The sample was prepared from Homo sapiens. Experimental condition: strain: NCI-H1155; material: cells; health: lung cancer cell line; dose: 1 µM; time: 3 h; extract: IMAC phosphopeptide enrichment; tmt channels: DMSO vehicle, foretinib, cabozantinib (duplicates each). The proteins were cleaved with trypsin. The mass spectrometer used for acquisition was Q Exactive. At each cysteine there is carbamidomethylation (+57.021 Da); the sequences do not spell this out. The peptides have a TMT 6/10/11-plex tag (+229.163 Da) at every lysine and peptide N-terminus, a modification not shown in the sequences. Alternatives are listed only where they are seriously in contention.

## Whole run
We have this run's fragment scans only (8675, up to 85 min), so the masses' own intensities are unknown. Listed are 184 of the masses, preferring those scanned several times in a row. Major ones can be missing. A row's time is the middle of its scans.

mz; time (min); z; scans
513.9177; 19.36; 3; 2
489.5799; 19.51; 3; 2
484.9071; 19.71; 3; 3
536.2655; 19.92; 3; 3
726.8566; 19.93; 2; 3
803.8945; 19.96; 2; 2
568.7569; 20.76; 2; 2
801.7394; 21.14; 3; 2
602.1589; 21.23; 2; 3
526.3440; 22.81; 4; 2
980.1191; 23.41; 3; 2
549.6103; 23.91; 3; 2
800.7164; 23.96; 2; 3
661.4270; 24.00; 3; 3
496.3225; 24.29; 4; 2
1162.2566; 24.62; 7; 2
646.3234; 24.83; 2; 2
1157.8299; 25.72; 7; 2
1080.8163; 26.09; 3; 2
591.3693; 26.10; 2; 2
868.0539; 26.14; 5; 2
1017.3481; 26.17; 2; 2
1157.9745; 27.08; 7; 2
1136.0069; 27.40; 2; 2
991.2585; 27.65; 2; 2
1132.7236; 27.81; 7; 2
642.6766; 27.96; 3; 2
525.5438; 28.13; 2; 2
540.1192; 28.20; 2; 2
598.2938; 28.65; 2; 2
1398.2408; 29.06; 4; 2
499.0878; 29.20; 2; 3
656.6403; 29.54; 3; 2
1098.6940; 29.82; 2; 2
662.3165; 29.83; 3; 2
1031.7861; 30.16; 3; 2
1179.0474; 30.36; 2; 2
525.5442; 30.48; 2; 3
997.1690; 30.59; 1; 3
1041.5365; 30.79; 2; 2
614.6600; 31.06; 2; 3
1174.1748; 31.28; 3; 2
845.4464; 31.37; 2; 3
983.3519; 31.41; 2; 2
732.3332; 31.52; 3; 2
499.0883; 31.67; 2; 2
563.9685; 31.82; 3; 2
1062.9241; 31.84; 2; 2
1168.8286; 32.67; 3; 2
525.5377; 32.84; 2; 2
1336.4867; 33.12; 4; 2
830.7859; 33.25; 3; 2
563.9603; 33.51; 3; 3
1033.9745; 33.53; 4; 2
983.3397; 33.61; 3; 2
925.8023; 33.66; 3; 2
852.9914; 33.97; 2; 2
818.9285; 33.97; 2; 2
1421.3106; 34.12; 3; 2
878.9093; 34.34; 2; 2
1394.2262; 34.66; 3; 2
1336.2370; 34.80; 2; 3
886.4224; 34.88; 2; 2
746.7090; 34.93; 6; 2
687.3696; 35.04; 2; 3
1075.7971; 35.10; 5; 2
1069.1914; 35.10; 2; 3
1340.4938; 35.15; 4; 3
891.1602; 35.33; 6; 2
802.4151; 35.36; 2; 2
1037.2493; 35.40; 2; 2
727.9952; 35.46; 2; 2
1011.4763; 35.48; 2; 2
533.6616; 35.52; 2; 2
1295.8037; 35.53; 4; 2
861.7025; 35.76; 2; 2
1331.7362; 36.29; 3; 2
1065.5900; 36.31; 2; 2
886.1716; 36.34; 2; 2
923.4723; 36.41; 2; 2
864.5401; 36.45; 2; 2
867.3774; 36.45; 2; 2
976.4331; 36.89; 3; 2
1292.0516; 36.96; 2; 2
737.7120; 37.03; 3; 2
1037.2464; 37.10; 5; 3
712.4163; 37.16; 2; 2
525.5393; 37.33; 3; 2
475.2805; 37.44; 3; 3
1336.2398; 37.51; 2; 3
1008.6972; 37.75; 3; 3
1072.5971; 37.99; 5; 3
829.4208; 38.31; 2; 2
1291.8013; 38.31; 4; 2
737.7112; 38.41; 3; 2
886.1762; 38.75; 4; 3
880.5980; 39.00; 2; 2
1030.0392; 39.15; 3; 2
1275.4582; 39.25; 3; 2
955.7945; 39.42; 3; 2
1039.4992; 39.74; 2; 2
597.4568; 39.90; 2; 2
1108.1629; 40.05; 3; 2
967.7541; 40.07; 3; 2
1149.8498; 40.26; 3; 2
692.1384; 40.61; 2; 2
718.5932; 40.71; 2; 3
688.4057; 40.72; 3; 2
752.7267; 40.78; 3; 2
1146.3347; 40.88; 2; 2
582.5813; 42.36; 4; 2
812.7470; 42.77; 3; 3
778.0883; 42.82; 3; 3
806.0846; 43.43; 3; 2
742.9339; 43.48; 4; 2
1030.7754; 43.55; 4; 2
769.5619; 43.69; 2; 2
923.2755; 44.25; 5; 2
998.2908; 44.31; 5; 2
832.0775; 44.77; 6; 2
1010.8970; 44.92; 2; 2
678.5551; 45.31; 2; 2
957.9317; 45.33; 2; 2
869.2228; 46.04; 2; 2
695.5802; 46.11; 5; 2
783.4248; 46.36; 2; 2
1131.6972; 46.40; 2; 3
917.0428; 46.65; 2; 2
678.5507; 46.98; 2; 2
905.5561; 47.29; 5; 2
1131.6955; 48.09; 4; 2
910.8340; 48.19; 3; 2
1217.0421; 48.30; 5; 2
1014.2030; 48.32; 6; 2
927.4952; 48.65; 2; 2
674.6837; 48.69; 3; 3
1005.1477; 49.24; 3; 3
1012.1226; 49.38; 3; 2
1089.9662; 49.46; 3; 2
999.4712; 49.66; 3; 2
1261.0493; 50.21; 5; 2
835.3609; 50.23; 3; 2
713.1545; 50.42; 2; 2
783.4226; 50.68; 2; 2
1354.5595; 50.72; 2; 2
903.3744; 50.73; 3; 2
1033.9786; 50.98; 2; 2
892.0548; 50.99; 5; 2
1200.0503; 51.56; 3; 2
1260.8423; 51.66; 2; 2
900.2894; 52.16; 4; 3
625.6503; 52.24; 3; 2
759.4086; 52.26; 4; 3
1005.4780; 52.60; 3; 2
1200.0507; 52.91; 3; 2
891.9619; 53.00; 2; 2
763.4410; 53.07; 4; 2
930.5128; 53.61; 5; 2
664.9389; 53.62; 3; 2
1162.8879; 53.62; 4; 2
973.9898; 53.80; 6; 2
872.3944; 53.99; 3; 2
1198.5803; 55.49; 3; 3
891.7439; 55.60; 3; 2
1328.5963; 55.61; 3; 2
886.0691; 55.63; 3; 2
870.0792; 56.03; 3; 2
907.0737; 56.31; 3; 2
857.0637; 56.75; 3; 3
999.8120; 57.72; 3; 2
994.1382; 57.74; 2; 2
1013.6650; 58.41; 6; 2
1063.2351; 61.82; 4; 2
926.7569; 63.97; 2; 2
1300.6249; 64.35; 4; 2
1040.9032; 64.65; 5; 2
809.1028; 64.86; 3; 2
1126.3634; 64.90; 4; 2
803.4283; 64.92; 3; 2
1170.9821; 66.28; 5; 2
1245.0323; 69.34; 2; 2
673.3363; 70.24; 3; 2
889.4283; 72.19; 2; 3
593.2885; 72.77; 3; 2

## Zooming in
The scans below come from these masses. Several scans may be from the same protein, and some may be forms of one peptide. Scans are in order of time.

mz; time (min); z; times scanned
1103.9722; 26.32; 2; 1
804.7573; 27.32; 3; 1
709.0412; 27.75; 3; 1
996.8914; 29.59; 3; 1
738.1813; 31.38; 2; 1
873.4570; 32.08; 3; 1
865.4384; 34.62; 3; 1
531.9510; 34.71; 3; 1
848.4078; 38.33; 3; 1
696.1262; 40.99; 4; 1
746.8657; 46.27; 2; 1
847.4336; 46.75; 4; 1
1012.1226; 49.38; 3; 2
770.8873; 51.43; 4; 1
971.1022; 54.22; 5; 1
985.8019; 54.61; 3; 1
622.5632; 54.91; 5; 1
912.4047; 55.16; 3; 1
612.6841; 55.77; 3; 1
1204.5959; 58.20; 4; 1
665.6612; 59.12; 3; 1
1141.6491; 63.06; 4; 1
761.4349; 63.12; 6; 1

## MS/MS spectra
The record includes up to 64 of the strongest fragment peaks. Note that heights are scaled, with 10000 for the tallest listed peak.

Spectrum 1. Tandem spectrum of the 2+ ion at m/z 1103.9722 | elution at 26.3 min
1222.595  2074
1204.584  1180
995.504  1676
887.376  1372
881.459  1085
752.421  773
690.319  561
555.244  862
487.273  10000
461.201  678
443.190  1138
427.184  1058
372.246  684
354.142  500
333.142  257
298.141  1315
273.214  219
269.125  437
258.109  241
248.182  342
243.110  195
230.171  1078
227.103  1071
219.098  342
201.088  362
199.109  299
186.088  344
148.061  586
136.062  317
Candidates:
1) AADPPAENSS[Phospho]APEAEQGGAE, probability 55%
2) AADPPAENS[Phospho]SAPEAEQGGAE, probability 45%
The doubt is over which residue is modified.
From: Y-box-binding protein 1 (YBX1, P67809)
Peak annotations (best match):
| m/z | ion |
|---|---|
| 148.06 | y1 |
| 186.09 | internal QG |
| 199.11 | internal PE-28 |
| 201.09 | y2-18 |
| 219.10 | y2 |
| 227.10 | internal PE |
| 230.17 | tag ion |
| 243.11 | internal QGG |
| 258.11 | y3-18 |
| 273.21 | a1 |
| 298.14 | internal PAE |
| 333.14 | y4 |
| 372.25 | b2 |
| 427.18 | internal PEAE |
| 443.19 | y5-18 |
| 461.20 | y5 |
| 487.27 | b3 |
| 555.24 | internal PEAEQ |
| 752.42 | b6 |
| 881.46 | b7 |
| 887.38 | y9 |
| 995.50 | b8 |
| 1222.60 | b11-98 |

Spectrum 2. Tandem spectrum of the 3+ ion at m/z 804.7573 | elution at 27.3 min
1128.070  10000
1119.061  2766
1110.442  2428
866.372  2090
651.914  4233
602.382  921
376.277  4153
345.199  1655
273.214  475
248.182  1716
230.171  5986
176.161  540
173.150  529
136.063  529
Candidates:
1) DYENDEDVNKQLDK, probability 90%
From: Trafficking protein particle complex subunit 3 (TRAPPC3, O43617)
Peak annotations:
| m/z | ion |
|---|---|
| 230.17 | tag ion |
| 345.20 | b1 |
| 376.28 | y1 |
| 602.38 | y6(2+) |
| 651.91 | y7(2+) |
| 866.37 | b5 |
| 1110.44 | b7 |

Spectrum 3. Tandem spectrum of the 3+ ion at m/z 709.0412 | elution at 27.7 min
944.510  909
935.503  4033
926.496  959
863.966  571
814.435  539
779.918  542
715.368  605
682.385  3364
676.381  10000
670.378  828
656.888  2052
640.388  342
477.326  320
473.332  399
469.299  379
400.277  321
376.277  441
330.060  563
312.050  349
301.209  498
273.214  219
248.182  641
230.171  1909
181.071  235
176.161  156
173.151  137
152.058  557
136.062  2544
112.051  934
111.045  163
Candidates:
1) AVS[Phospho]MDNSNKYTK, probability 99%
From: Forkhead box protein O3 (FOXO3, O43524)
Peak annotations:
| m/z | ion |
|---|---|
| 230.17 | tag ion |
| 273.21 | a1 |
| 301.21 | b1 |
| 376.28 | y1 |
| 400.28 | b2 |
| 469.30 | b3-98 |
| 477.33 | y2 |
| 640.39 | y3 |
| 656.89 | y7(2+) |
| 676.38 | precursor-98(3+) |
| 715.37 | b5-98 |
| 779.92 | y9(2+) |
| 814.44 | y10-98(2+) |
| 863.97 | y11-98(2+) |

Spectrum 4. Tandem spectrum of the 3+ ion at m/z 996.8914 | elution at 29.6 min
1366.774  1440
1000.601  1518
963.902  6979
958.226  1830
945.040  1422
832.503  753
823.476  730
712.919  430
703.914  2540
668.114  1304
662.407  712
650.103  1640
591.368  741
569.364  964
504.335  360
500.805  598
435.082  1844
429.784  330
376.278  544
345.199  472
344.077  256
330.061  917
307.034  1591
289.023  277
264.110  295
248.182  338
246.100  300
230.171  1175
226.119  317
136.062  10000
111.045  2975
Candidates:
1) DKRPLS[Phospho]GPDVGTPQPAGLASGAK picked at isotope +2, probability 75%
2) DKRPLSGPDVGT[Phospho]PQPAGLASGAK picked at isotope +2, probability 10%
The doubt is over which residue is modified.
From: Serine/threonine-protein kinase PAK 4 (PAK4, O96013)
Peak annotations (best match):
| m/z | ion |
|---|---|
| 226.12 | internal PAG |
| 230.17 | tag ion |
| 345.20 | b1 |
| 376.28 | y1 |
| 429.78 | b3(2+) |
| 500.81 | y9(2+) |
| 504.34 | y3 |
| 569.36 | b6-98(2+) |
| 591.37 | y4 |
| 662.41 | y5 |
| 703.91 | b9-98(2+) |
| 945.04 | b14-98(2+) |
| 1000.60 | y9 |

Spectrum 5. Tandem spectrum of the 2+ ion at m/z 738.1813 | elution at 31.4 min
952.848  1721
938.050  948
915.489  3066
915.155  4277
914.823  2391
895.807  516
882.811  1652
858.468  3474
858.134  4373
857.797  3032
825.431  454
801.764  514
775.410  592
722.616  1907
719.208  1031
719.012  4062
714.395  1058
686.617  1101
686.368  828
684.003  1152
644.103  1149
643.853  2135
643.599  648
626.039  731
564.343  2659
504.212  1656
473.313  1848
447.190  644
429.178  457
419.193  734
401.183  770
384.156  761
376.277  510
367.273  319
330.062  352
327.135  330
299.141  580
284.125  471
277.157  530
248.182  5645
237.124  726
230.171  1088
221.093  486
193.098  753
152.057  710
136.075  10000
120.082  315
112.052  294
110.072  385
Candidates: unidentified

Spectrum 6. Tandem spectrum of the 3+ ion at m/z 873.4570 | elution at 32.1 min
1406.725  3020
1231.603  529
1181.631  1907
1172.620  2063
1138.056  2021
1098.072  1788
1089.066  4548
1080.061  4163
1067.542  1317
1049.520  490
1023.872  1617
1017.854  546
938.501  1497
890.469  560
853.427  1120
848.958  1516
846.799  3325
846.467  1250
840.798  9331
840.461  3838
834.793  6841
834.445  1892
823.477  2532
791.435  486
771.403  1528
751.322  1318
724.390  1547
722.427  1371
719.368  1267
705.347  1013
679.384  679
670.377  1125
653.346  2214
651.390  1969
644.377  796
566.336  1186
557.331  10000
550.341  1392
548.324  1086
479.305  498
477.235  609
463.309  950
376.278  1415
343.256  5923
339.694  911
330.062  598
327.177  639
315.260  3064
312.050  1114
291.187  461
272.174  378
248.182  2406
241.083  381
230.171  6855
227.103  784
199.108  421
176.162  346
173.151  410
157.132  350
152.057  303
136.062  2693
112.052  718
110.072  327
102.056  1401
Candidates:
1) IPCKSS[Phospho]PELEDTATSSK picked at isotope +1, probability 90%
2) IPCKS[Phospho]SPELEDTATSSK picked at isotope +1, probability 10%
The doubt is over which residue is modified.
From: Proliferation marker protein Ki-67 (MKI67, P46013)
Peak annotations (best match):
| m/z | ion |
|---|---|
| 102.06 | imm(E) |
| 199.11 | internal PE-28 |
| 227.10 | internal PE |
| 230.17 | tag ion |
| 315.26 | a1 |
| 343.26 | b1 |
| 376.28 | y1 |
| 463.31 | y2 |
| 479.31 | b4(2+) |
| 550.34 | y3 |
| 557.33 | b6-98(2+) |
| 651.39 | y4 |
| 670.38 | b8-98(2+) |
| 719.37 | b8(2+) |
| 722.43 | y5 |
| 791.44 | b10-98(2+) |
| 823.48 | y6 |
| 840.46 | precursor-98(3+) |
| 840.80 | precursor-98(3+) isotope |
| 848.96 | b11-98(2+) |
| 938.50 | y7 |
| 1067.54 | y8 |
| 1089.07 | y16-98(2+) |
| 1138.06 | y16(2+) |
| 1406.73 | y11 |

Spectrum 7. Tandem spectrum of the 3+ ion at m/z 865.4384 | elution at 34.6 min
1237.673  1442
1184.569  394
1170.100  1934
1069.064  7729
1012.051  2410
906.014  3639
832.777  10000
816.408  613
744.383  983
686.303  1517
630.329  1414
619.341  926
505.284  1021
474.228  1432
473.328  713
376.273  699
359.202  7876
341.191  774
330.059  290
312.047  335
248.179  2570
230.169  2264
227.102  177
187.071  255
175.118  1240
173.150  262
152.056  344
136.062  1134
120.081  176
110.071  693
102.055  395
Candidates:
1) SGKYDLDFKS[Phospho]PDDPSR, probability 90%
From: Alpha-enolase (ENO1, P06733)
Peak annotations:
| m/z | ion |
|---|---|
| 120.08 | imm(F) |
| 175.12 | y1 |
| 230.17 | tag ion |
| 341.19 | y3-18 |
| 359.20 | y3 |
| 474.23 | y4 |
| 505.28 | b5(2+) |
| 619.34 | b7(2+) |
| 630.33 | y9-98(2+) |
| 686.30 | y6 |
| 744.38 | y11-98(2+) |
| 832.78 | precursor-98(3+) |
| 906.01 | b10-98(2+) |
| 1012.05 | b12-98(2+) |
| 1237.67 | b7 |

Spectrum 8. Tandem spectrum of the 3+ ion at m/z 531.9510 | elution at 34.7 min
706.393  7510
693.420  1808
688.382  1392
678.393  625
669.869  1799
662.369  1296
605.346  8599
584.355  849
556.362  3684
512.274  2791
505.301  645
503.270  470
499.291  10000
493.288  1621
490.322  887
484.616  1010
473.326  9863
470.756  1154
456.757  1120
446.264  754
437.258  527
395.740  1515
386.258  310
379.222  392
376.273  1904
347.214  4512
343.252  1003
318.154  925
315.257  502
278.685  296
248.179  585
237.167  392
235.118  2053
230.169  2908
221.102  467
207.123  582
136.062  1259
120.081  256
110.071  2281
Candidates:
1) LFDTPHT[Phospho]PK, probability 99%
From: Wee1-like protein kinase (WEE1, P30291)
Peak annotations:
| m/z | ion |
|---|---|
| 110.07 | imm(H) |
| 120.08 | imm(F) |
| 207.12 | internal PH-28 |
| 230.17 | tag ion |
| 235.12 | internal PH |
| 237.17 | y2(2+) |
| 278.69 | y3-98(2+) |
| 315.26 | a1 |
| 343.25 | b1 |
| 347.21 | y4-98(2+) |
| 376.27 | y1 |
| 395.74 | y5-98(2+) |
| 446.26 | y6-98(2+) |
| 470.76 | b6(2+) |
| 473.33 | y2 |
| 490.32 | b2 |
| 499.29 | precursor-98(3+) |
| 512.27 | b7-98(2+) |
| 556.36 | y3-98 |
| 605.35 | b3 |
| 688.38 | b4-18 |
| 693.42 | y4-98 |
| 706.39 | b4 |

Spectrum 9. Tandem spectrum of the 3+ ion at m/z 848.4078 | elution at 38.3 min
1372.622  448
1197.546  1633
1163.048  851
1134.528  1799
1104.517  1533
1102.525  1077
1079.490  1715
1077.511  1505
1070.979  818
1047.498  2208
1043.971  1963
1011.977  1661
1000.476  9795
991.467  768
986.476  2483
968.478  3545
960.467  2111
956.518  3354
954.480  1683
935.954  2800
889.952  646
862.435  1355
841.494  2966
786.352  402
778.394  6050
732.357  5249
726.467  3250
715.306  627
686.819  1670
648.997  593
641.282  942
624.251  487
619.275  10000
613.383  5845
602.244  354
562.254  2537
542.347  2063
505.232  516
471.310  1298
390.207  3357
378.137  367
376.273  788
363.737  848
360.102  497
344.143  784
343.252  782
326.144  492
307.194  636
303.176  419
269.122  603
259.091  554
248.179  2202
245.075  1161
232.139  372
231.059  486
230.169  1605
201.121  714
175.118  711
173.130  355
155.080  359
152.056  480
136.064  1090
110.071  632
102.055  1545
Candidates:
1) LQAALDDEEAGGRPAM[Oxidation]EPGNGSL, probability 99%
From: Heterogeneous nuclear ribonucleoprotein U (HNRNPU, Q00839)
Peak annotations:
| m/z | ion |
|---|---|
| 102.06 | imm(E) |
| 155.08 | internal PG |
| 201.12 | y2-18 |
| 230.17 | tag ion |
| 231.06 | internal DD |
| 245.08 | internal DE |
| 259.09 | internal EE |
| 269.12 | internal PGN |
| 326.14 | internal PGNG |
| 343.25 | b1 |
| 344.14 | internal LDD |
| 360.10 | internal DDE |
| 471.31 | b2 |
| 542.35 | b3 |
| 613.38 | b4 |
| 726.47 | b5 |
| 778.39 | b13(2+) |
| 841.49 | b6 |
| 862.44 | b15(2+) |
| 935.95 | b16(2+) |
| 956.52 | b7 |
| 991.47 | b17-18(2+) |
| 1000.48 | b17(2+) |
| 1077.51 | b19(2+) |
| 1134.53 | b20(2+) |
| 1163.05 | b21(2+) |
| 1197.55 | b22-18(2+) |

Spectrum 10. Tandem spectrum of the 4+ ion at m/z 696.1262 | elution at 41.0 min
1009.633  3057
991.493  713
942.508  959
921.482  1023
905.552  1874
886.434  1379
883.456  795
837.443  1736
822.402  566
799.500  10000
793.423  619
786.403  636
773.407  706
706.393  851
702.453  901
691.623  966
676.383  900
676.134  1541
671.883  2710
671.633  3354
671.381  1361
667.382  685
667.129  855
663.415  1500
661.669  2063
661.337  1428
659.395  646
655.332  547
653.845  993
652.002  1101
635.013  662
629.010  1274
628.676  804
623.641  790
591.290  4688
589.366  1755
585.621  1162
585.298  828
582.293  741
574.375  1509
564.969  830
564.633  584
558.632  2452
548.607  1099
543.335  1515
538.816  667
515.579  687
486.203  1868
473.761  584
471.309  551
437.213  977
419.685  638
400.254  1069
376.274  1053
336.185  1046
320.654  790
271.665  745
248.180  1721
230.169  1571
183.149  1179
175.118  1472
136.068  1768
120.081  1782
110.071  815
Candidates:
1) S[Phospho]RSESDSEKVQPLPISTIIR picked at isotope +1, probability 50%
2) SRS[Phospho]ESDSEKVQPLPISTIIR picked at isotope +1, probability 45%
The doubt is over which residue is modified.
From: E3 ubiquitin-protein ligase MSL2 (MSL2, Q9HCI7)
Peak annotations (best match):
| m/z | ion |
|---|---|
| 175.12 | y1 |
| 230.17 | tag ion |
| 271.67 | b3-98(2+) |
| 320.65 | b3(2+) |
| 336.19 | b4-98(2+) |
| 400.25 | y7(2+) |
| 419.69 | b5-18(2+) |
| 437.21 | b6-98(2+) |
| 486.20 | b6(2+) |
| 515.58 | b9(3+) |
| 548.61 | b10(3+) |
| 589.37 | y5 |
| 591.29 | b11(3+) |
| 623.64 | b12(3+) |
| 661.34 | b13(3+) |
| 661.67 | b13(3+) isotope |
| 671.38 | y16(3+) |
| 691.62 | precursor-17(4+) |
| 702.45 | y6 |
| 773.41 | b10-98(2+) |
| 799.50 | y7 |
| 822.40 | b10(2+) |
| 837.44 | b11-98(2+) |
| 886.43 | b11(2+) |
| 905.55 | y14(2+) |
| 942.51 | b13-98(2+) |
| 991.49 | b13(2+) |
| 1009.63 | y9 |

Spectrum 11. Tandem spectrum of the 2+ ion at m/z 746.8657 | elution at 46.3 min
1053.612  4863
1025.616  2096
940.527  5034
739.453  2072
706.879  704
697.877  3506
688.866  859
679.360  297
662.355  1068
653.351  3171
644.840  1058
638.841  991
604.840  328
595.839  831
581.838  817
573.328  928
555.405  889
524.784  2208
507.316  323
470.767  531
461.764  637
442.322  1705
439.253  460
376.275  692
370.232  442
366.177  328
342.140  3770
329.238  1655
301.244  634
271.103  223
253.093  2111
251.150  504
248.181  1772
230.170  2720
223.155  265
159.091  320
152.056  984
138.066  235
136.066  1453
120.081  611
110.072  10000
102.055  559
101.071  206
Candidates:
1) VLLS[Phospho]DSNLHDA, probability 90%
2) VLLSDS[Phospho]NLHDA, probability 5%
The doubt is over which residue is modified.
From: Anamorsin (CIAPIN1, Q6FI81)
Peak annotations (best match):
| m/z | ion |
|---|---|
| 110.07 | imm(H) |
| 223.16 | internal LH-28 |
| 230.17 | tag ion |
| 251.15 | internal LH |
| 253.09 | internal HD |
| 301.24 | a1 |
| 329.24 | b1 |
| 342.14 | y3 |
| 366.18 | internal LHD |
| 442.32 | b2 |
| 555.41 | b3 |
| 595.84 | b9-98(2+) |
| 653.35 | b10-98(2+) |
| 697.88 | precursor-98(2+) |
| 739.45 | b5-98 |
| 940.53 | b7-98 |
| 1053.61 | b8-98 |

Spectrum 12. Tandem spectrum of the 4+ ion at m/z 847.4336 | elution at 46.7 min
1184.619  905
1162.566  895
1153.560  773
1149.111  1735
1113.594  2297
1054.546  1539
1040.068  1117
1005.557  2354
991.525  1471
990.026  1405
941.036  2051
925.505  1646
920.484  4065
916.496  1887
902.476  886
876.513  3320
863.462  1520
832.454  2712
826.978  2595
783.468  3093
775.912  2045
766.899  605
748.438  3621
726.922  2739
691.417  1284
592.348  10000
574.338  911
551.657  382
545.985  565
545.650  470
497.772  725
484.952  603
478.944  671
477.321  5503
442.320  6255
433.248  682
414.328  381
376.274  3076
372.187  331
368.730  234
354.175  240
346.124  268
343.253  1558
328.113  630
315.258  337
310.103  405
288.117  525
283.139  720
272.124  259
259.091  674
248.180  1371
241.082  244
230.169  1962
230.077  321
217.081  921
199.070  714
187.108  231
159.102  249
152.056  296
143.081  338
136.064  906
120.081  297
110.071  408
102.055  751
Candidates:
1) LVPS[Phospho]QEETKLSVEESEAAGDGVDTK picked at isotope +1, probability 99%
From: Nuclear autoantigenic sperm protein (NASP, P49321)
Peak annotations:
| m/z | ion |
|---|---|
| 102.06 | imm(E) |
| 143.08 | internal AA |
| 187.11 | internal SV |
| 199.07 | internal ES-18 |
| 217.08 | internal ES |
| 230.08 | internal GDG |
| 230.17 | tag ion |
| 241.08 | internal EE-18 |
| 259.09 | internal EE |
| 272.12 | internal EAA |
| 288.12 | internal SEA |
| 315.26 | a1 |
| 328.11 | internal EES-18 |
| 343.25 | b1 |
| 346.12 | internal EES |
| 376.27 | y1 |
| 414.33 | a2 |
| 442.32 | b2 |
| 477.32 | y2 |
| 574.34 | y3-18 |
| 592.35 | y3 |
| 691.42 | y4 |
| 726.92 | b9-98(2+) |
| 748.44 | y5 |
| 775.91 | b9(2+) |
| 783.47 | b10-98(2+) |
| 826.98 | b11-98(2+) |
| 832.45 | b10(2+) |
| 863.46 | y6 |
| 876.51 | b12-98(2+) |
| 902.48 | y7-18 |
| 916.50 | b12-18(2+) |
| 920.48 | y7 |
| 925.51 | b12(2+) |
| 941.04 | b13-98(2+) |
| 990.03 | b13(2+) |
| 991.53 | y8 |
| 1005.56 | b14-98(2+) |
| 1054.55 | b14(2+) |
| 1113.59 | b16-98(2+) |
| 1149.11 | b17-98(2+) |

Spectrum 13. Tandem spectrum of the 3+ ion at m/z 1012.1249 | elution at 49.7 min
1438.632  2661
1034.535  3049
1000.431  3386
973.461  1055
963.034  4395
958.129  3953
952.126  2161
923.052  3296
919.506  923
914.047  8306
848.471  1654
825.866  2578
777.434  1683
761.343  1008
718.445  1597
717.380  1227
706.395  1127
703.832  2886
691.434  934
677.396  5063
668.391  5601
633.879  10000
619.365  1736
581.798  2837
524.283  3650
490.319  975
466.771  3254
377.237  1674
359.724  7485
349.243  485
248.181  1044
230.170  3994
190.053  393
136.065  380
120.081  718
Candidates:
1) FLESAAADFSDEDEDDDVDGREK picked at isotope +1, probability 99%
From: Striatin (STRN, O43815)
Peak annotations:
| m/z | ion |
|---|---|
| 120.08 | imm(F) |
| 230.17 | tag ion |
| 349.24 | a1 |
| 359.72 | y4(2+) |
| 377.24 | b1 |
| 466.77 | y6(2+) |
| 490.32 | b2 |
| 524.28 | y7(2+) |
| 581.80 | y8(2+) |
| 619.37 | b3 |
| 703.83 | y10(2+) |
| 706.40 | b4 |
| 718.45 | y4 |
| 761.34 | y11(2+) |
| 777.43 | b5 |
| 825.87 | y12(2+) |
| 848.47 | b6 |
| 919.51 | b7 |
| 1000.43 | y15(2+) |
| 1034.54 | b8 |

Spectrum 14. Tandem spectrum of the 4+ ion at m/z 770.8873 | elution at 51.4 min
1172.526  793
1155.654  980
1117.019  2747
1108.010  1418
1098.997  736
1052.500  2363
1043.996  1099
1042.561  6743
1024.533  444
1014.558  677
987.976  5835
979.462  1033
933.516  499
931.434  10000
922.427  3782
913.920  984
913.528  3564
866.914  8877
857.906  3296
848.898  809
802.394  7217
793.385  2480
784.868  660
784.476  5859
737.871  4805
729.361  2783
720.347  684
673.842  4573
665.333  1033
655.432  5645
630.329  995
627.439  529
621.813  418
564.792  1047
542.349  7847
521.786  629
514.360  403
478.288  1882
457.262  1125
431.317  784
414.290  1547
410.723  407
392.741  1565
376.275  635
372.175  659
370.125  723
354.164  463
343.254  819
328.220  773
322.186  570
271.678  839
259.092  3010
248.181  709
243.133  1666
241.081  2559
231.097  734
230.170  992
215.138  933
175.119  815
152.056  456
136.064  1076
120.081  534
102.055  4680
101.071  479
Candidates:
1) IAQLEEELEEEQSNM[Oxidation]ELLNDRFR, probability 99%
From: Myosin-10 (MYH10, P35580)
Peak annotations:
| m/z | ion |
|---|---|
| 101.07 | imm(Q) |
| 102.06 | imm(E) |
| 120.08 | imm(F) |
| 175.12 | y1 |
| 230.17 | tag ion |
| 322.19 | y2 |
| 343.25 | b1 |
| 354.16 | internal LEE-18 |
| 372.18 | internal LEE |
| 410.72 | y6(2+) |
| 414.29 | b2 |
| 478.29 | y3 |
| 514.36 | a3 |
| 542.35 | b3 |
| 627.44 | a4 |
| 655.43 | b4 |
| 784.48 | b5 |
| 933.52 | y7 |
| 1042.56 | b7 |
| 1155.65 | b8 |

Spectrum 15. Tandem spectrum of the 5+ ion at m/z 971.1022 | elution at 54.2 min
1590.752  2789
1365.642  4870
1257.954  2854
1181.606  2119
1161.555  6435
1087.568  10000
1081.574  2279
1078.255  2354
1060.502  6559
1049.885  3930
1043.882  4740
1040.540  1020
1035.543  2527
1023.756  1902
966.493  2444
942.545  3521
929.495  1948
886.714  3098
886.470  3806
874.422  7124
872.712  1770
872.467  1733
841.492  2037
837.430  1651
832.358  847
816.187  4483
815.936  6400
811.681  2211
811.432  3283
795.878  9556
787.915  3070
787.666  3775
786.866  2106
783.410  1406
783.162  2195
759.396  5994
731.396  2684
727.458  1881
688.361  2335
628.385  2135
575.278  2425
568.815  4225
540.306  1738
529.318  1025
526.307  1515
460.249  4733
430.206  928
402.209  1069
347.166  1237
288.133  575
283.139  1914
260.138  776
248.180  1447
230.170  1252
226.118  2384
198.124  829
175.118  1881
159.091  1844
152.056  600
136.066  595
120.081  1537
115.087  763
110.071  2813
Candidates:
1) LGEVVNTHGPVEPDKDNIRQEPYTLPQGFTWDALDLGDR picked at isotope +1, probability 85%
2) LGEVVNTHGPVEPDKDN[Deamidated]IRQEPYTLPQGFTWDALDLGDR, probability 10%
The extra dalton could be deamidation or an isotope peak.
From: Glycylpeptide N-tetradecanoyltransferase 1 (NMT1, P30419)
Peak annotations (best match):
| m/z | ion |
|---|---|
| 110.07 | imm(H) |
| 120.08 | imm(F) |
| 159.09 | imm(W) |
| 175.12 | y1 |
| 198.12 | internal PQ-28 |
| 226.12 | internal PQ |
| 230.17 | tag ion |
| 260.14 | internal TW-28 |
| 283.14 | internal PQG |
| 288.13 | internal TW |
| 347.17 | y3 |
| 430.21 | internal PQGF |
| 460.25 | y4 |
| 529.32 | b3 |
| 540.31 | b8(2+) |
| 568.82 | b9(2+) |
| 575.28 | y5 |
| 628.39 | b4 |
| 688.36 | y6 |
| 727.46 | b5 |
| 731.40 | b12(2+) |
| 759.40 | y7 |
| 786.87 | y14-18(2+) |
| 795.88 | y14(2+) |
| 837.43 | b14(2+) |
| 841.49 | b6 |
| 874.42 | y8 |
| 929.50 | b21(3+) |
| 942.55 | b7 |
| 1049.89 | b24(3+) |
| 1060.50 | y9 |
| 1087.57 | b25(3+) |
| 1161.56 | y10 |
| 1257.95 | y31(3+) |
| 1365.64 | y12 |
| 1590.75 | y14 |

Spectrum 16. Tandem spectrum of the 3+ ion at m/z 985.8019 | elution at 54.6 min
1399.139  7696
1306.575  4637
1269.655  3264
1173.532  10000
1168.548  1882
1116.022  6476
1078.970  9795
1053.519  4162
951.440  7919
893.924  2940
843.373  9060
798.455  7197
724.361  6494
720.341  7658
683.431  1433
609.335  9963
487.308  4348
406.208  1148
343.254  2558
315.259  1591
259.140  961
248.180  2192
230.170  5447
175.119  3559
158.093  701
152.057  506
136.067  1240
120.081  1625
Candidates:
1) LGSPVDNLEDMDRDDLTDDSVFTR picked at isotope +1, probability 90%
From: Zinc finger protein 318 (ZNF318, Q5VUA4)
Peak annotations:
| m/z | ion |
|---|---|
| 120.08 | imm(F) |
| 158.09 | y1-17 |
| 175.12 | y1 |
| 230.17 | tag ion |
| 259.14 | y2-17 |
| 315.26 | a1 |
| 343.25 | b1 |
| 406.21 | y3-17 |
| 487.31 | b3 |
| 609.34 | y5 |
| 683.43 | b5 |
| 720.34 | y12(2+) |
| 724.36 | y6 |
| 798.46 | b6 |
| 843.37 | y14(2+) |
| 893.92 | b14(2+) |
| 951.44 | b15(2+) |
| 1053.52 | y9 |
| 1078.97 | y18(2+) |
| 1116.02 | b18(2+) |
| 1168.55 | y10 |
| 1173.53 | b19(2+) |
| 1269.66 | b10 |
| 1306.58 | y23(2+) |

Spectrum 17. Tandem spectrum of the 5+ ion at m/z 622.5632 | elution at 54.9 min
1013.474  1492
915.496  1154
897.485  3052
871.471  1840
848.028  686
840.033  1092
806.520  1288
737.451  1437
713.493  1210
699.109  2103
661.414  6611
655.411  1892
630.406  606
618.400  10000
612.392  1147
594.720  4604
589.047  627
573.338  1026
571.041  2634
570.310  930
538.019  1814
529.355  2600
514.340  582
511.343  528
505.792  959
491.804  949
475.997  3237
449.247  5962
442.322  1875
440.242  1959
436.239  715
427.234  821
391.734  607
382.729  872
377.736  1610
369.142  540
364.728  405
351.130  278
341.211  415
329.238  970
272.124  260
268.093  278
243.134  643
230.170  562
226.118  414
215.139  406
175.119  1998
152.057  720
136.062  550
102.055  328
Candidates:
1) VLSTS[Phospho]TDLEAAVADALKKPVRR picked at isotope +1, probability 60%
2) VLSTST[Phospho]DLEAAVADALKKPVRR picked at isotope +1, probability 35%
The doubt is over which residue is modified.
From: CLIP-associating protein 1 (CLASP1, Q7Z460)
Peak annotations (best match):
| m/z | ion |
|---|---|
| 102.06 | imm(E) |
| 175.12 | y1 |
| 215.14 | internal LE-28 |
| 230.17 | tag ion |
| 243.13 | internal LE |
| 272.12 | internal EAA |
| 329.24 | b1 |
| 442.32 | b2 |
| 476.00 | y8(3+) |
| 511.34 | b3-18 |
| 514.34 | y9(3+) |
| 529.36 | b3 |
| 538.02 | y10(3+) |
| 571.04 | y11(3+) |
| 594.72 | y12(3+) |
| 612.39 | b4-18 |
| 618.40 | y13(3+) |
| 630.41 | b4 |
| 661.41 | y14(3+) |
| 699.11 | y15(3+) |
| 713.49 | y8(2+) |
| 737.45 | y16(3+) |
| 806.52 | y10(2+) |
| 915.50 | b7-98 |
| 1013.47 | b7 |

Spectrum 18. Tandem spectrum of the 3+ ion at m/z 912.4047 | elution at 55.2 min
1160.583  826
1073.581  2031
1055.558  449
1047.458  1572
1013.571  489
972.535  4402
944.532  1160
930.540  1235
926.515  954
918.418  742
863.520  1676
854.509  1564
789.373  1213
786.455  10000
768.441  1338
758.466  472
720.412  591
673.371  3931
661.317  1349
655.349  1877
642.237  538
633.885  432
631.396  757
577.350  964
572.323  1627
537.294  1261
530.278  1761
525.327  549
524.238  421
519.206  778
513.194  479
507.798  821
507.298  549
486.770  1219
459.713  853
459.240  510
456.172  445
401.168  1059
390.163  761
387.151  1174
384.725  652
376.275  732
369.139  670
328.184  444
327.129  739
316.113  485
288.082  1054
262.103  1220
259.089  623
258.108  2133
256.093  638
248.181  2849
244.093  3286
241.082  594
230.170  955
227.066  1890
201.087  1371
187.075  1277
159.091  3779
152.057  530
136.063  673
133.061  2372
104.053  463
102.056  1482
Candidates:
1) DNLTLWTS[Phospho]DM[Oxidation]QGDGEEQNK, probability 90%
From: 14-3-3 protein epsilon (YWHAE, P62258)
Peak annotations:
| m/z | ion |
|---|---|
| 102.06 | imm(E) |
| 104.05 | imm(M) |
| 159.09 | imm(W) |
| 230.17 | tag ion |
| 316.11 | internal GEE |
| 369.14 | internal EEQ-18 |
| 376.28 | y1 |
| 387.15 | internal EEQ |
| 459.24 | b2 |
| 572.32 | b3 |
| 673.37 | b4 |
| 768.44 | b5-18 |
| 786.46 | b5 |
| 972.54 | b6 |
| 1073.58 | b7 |

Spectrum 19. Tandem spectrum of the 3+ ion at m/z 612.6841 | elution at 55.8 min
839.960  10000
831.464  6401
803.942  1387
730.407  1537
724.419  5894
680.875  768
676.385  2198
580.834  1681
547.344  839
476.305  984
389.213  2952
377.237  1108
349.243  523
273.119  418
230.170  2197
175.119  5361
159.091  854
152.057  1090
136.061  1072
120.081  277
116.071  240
Candidates:
1) FVAELWKDVDR, probability 99%
From: Myosin-10 (MYH10, P35580)
Peak annotations:
| m/z | ion |
|---|---|
| 120.08 | imm(F) |
| 159.09 | imm(W) |
| 175.12 | y1 |
| 230.17 | tag ion |
| 273.12 | y2-17 |
| 349.24 | a1 |
| 377.24 | b1 |
| 389.21 | y3 |
| 476.31 | b2 |
| 547.34 | b3 |
| 580.83 | y7(2+) |
| 676.39 | b4 |
| 680.88 | y9(2+) |
| 724.42 | b8(2+) |
| 730.41 | y10(2+) |
| 831.46 | b10(2+) |

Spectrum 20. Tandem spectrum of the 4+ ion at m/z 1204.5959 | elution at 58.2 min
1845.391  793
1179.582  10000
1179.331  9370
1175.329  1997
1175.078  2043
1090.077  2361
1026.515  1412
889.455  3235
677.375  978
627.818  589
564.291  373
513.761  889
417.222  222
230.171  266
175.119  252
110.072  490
Candidates:
1) TGEKPNGS[Phospho]VEPERELDLPVDLDDISEADLDHPDLFQNR picked at isotope +2, probability 35%
2) T[Phospho]GEKPNGSVEPERELDLPVDLDDISEADLDHPDLFQNR picked at isotope +2, probability 20%
The doubt is over which residue is modified.
From: Secretogranin-2 (SCG2, P13521), if the peptide is right
Peak annotations (best match):
| m/z | ion |
|---|---|
| 110.07 | imm(H) |
| 175.12 | y1 |
| 230.17 | tag ion |
| 417.22 | y3 |
| 513.76 | y8(2+) |
| 564.29 | y4 |
| 627.82 | y10(2+) |
| 677.38 | y5 |
| 889.46 | y7 |
| 1026.52 | y8 |
| 1090.08 | b16-98(2+) |

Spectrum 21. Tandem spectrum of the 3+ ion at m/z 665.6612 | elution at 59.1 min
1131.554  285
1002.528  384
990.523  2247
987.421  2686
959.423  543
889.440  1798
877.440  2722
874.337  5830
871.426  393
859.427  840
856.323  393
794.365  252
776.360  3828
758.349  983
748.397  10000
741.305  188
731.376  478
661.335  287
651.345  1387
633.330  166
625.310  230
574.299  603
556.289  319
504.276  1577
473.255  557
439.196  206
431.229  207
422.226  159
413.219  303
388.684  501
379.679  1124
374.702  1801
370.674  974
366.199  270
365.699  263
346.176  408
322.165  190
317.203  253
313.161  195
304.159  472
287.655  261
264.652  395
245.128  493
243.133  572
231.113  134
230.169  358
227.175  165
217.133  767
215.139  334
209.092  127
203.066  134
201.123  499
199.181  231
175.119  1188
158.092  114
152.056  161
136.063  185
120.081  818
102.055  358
Candidates:
1) GNSCGAIHPDIAHMER picked at isotope +1, probability 45%
From: Pleckstrin homology-like domain family B member 3 (PHLDB3, Q6NSJ2), if the peptide is right
Peak annotations:
| m/z | ion |
|---|---|
| 102.06 | imm(E) |
| 158.09 | y1-17 |
| 175.12 | y1 |
| 230.17 | tag ion |
| 304.16 | y2 |
| 758.35 | b6-18 |
| 776.36 | b6 |
| 871.43 | y7 |
| 889.44 | b7 |

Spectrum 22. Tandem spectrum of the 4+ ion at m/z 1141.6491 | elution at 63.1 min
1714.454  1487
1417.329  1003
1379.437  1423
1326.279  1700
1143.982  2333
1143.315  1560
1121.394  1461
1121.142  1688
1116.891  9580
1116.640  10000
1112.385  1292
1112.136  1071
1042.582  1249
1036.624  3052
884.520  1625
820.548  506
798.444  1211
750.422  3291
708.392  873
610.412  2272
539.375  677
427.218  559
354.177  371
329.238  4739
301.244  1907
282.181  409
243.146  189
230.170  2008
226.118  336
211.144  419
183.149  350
Candidates:
1) VPLAPITDPQQLQLS[Phospho]PLKGLSLVDKENTPPALSGTR picked at isotope +2, probability 80%
From: Ribonucleoside-diphosphate reductase subunit M2 (RRM2, P31350), if the peptide is right
Peak annotations:
| m/z | ion |
|---|---|
| 183.15 | internal PL-28 |
| 211.14 | internal PL |
| 226.12 | internal PQ |
| 230.17 | tag ion |
| 282.18 | internal PLA |
| 301.24 | a1 |
| 329.24 | b1 |
| 354.18 | internal PQQ |
| 427.22 | internal PITD |
| 539.38 | b3 |
| 610.41 | b4 |
| 750.42 | y12(2+) |
| 798.44 | y8 |
| 820.55 | b6 |
| 884.52 | y21(3+) |
| 1036.62 | b8 |
| 1042.58 | y18(2+) |
| 1326.28 | y21(2+) |
| 1379.44 | y34(3+) |
| 1417.33 | y23-98(2+) |

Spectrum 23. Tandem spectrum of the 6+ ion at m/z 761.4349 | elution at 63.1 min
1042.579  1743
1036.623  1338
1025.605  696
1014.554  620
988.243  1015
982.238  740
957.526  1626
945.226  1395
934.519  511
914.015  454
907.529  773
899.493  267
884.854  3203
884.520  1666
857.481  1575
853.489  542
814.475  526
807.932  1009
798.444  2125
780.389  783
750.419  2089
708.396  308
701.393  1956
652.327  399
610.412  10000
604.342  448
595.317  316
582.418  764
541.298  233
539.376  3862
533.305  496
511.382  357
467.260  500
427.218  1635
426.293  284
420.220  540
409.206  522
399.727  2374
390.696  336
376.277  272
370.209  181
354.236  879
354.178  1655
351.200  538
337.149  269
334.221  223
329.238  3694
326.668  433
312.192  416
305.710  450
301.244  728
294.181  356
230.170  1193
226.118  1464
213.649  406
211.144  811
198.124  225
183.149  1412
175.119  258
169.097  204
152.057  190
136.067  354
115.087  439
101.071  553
Candidates:
1) VPLAPITDPQQLQLS[Phospho]PLKGLSLVDKENTPPALSGTR picked at isotope +2, probability 90%
From: Ribonucleoside-diphosphate reductase subunit M2 (RRM2, P31350)
Peak annotations:
| m/z | ion |
|---|---|
| 101.07 | imm(Q) |
| 169.10 | internal AP |
| 175.12 | y1 |
| 183.15 | internal PL-28 |
| 198.12 | internal PQ-28 |
| 211.14 | internal PL |
| 226.12 | internal PQ |
| 230.17 | tag ion |
| 294.18 | internal PIT-18 |
| 301.24 | a1 |
| 312.19 | internal PIT |
| 329.24 | b1 |
| 351.20 | y7(2+) |
| 354.18 | internal PQQ |
| 370.21 | internal QQL |
| 399.73 | y8(2+) |
| 420.22 | y4 |
| 426.29 | b2 |
| 427.22 | internal PITD |
| 467.26 | internal PQQL |
| 511.38 | a3 |
| 533.31 | y5 |
| 539.38 | b3 |
| 582.42 | a4 |
| 595.32 | internal PQQLQ |
| 604.34 | y6 |
| 610.41 | b4 |
| 652.33 | internal PITDPQ |
| 701.39 | y7 |
| 750.42 | y12(2+) |
| 798.44 | y8 |
| 807.93 | y13(2+) |
| 814.48 | y19(3+) |
| 884.52 | y21(3+) |
| 884.85 | y21(3+) isotope |
| 899.49 | y9 |
| 914.02 | y15(2+) |
| 957.53 | y16(2+) |
| 1036.62 | b8 |
| 1042.58 | y18(2+) |

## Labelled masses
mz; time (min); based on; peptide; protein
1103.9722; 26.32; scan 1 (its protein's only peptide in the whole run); AADPPAENSS[Phospho]APEAEQGGAE (site uncertain); YBX1 (rests on one peptide)
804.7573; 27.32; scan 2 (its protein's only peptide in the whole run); DYENDEDVNKQLDK; TRAPPC3 (rests on one peptide)
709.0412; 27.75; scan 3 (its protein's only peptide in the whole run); AVS[Phospho]MDNSNKYTK; FOXO3 (rests on one peptide)
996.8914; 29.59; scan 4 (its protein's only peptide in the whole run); DKRPLS[Phospho]GPDVGTPQPAGLASGAK picked at isotope +2 (site uncertain); PAK4 (rests on one peptide)
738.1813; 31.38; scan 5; not assigned; -
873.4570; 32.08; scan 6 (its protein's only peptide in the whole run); IPCKSS[Phospho]PELEDTATSSK picked at isotope +1 (site uncertain); MKI67 (rests on one peptide)
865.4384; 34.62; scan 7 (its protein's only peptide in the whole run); SGKYDLDFKS[Phospho]PDDPSR; ENO1 (rests on one peptide)
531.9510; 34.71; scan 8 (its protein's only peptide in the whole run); LFDTPHT[Phospho]PK; WEE1 (rests on one peptide)
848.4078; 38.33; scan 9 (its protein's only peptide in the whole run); LQAALDDEEAGGRPAM[Oxidation]EPGNGSL; HNRNPU (rests on one peptide)
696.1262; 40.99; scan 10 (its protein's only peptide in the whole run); S[Phospho]RSESDSEKVQPLPISTIIR picked at isotope +1 (site uncertain); MSL2 (rests on one peptide)
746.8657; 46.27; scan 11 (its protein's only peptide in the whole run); VLLS[Phospho]DSNLHDA (site uncertain); CIAPIN1 (rests on one peptide)
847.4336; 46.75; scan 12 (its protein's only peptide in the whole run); LVPS[Phospho]QEETKLSVEESEAAGDGVDTK picked at isotope +1; NASP (rests on one peptide)
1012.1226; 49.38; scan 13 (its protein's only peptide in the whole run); FLESAAADFSDEDEDDDVDGREK picked at isotope +1; STRN (rests on one peptide)
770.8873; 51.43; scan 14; IAQLEEELEEEQSNM[Oxidation]ELLNDRFR; MYH10
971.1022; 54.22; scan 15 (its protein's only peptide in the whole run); LGEVVNTHGPVEPDKDNIRQEPYTLPQGFTWDALDLGDR picked at isotope +1; NMT1 (rests on one peptide)
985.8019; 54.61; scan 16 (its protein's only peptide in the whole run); LGSPVDNLEDMDRDDLTDDSVFTR picked at isotope +1; ZNF318 (rests on one peptide)
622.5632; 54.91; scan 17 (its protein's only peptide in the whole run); VLSTS[Phospho]TDLEAAVADALKKPVRR picked at isotope +1 (site uncertain); CLASP1 (rests on one peptide)
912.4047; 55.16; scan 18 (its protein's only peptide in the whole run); DNLTLWTS[Phospho]DM[Oxidation]QGDGEEQNK; YWHAE (rests on one peptide)
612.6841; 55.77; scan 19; FVAELWKDVDR; MYH10
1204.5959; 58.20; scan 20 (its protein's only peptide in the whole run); TGEKPNGS[Phospho]VEPERELDLPVDLDDISEADLDHPDLFQNR picked at isotope +2 (only a guess); SCG2, if the peptide is right (rests on one peptide)
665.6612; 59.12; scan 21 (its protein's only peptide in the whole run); GNSCGAIHPDIAHMER picked at isotope +1 (only a guess); PHLDB3, if the peptide is right (rests on one peptide)
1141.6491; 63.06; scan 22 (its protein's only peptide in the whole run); VPLAPITDPQQLQLS[Phospho]PLKGLSLVDKENTPPALSGTR picked at isotope +2 (uncertain); RRM2, if the peptide is right (rests on one peptide)
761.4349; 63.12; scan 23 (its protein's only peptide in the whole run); VPLAPITDPQQLQLS[Phospho]PLKGLSLVDKENTPPALSGTR picked at isotope +2; RRM2 (rests on one peptide)

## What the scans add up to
- Scans 14 and 19: 2 peptides of Myosin-10 (MYH10, P35580). These scans cover residues 614-624 and 1738-1760 of its 1976 residues.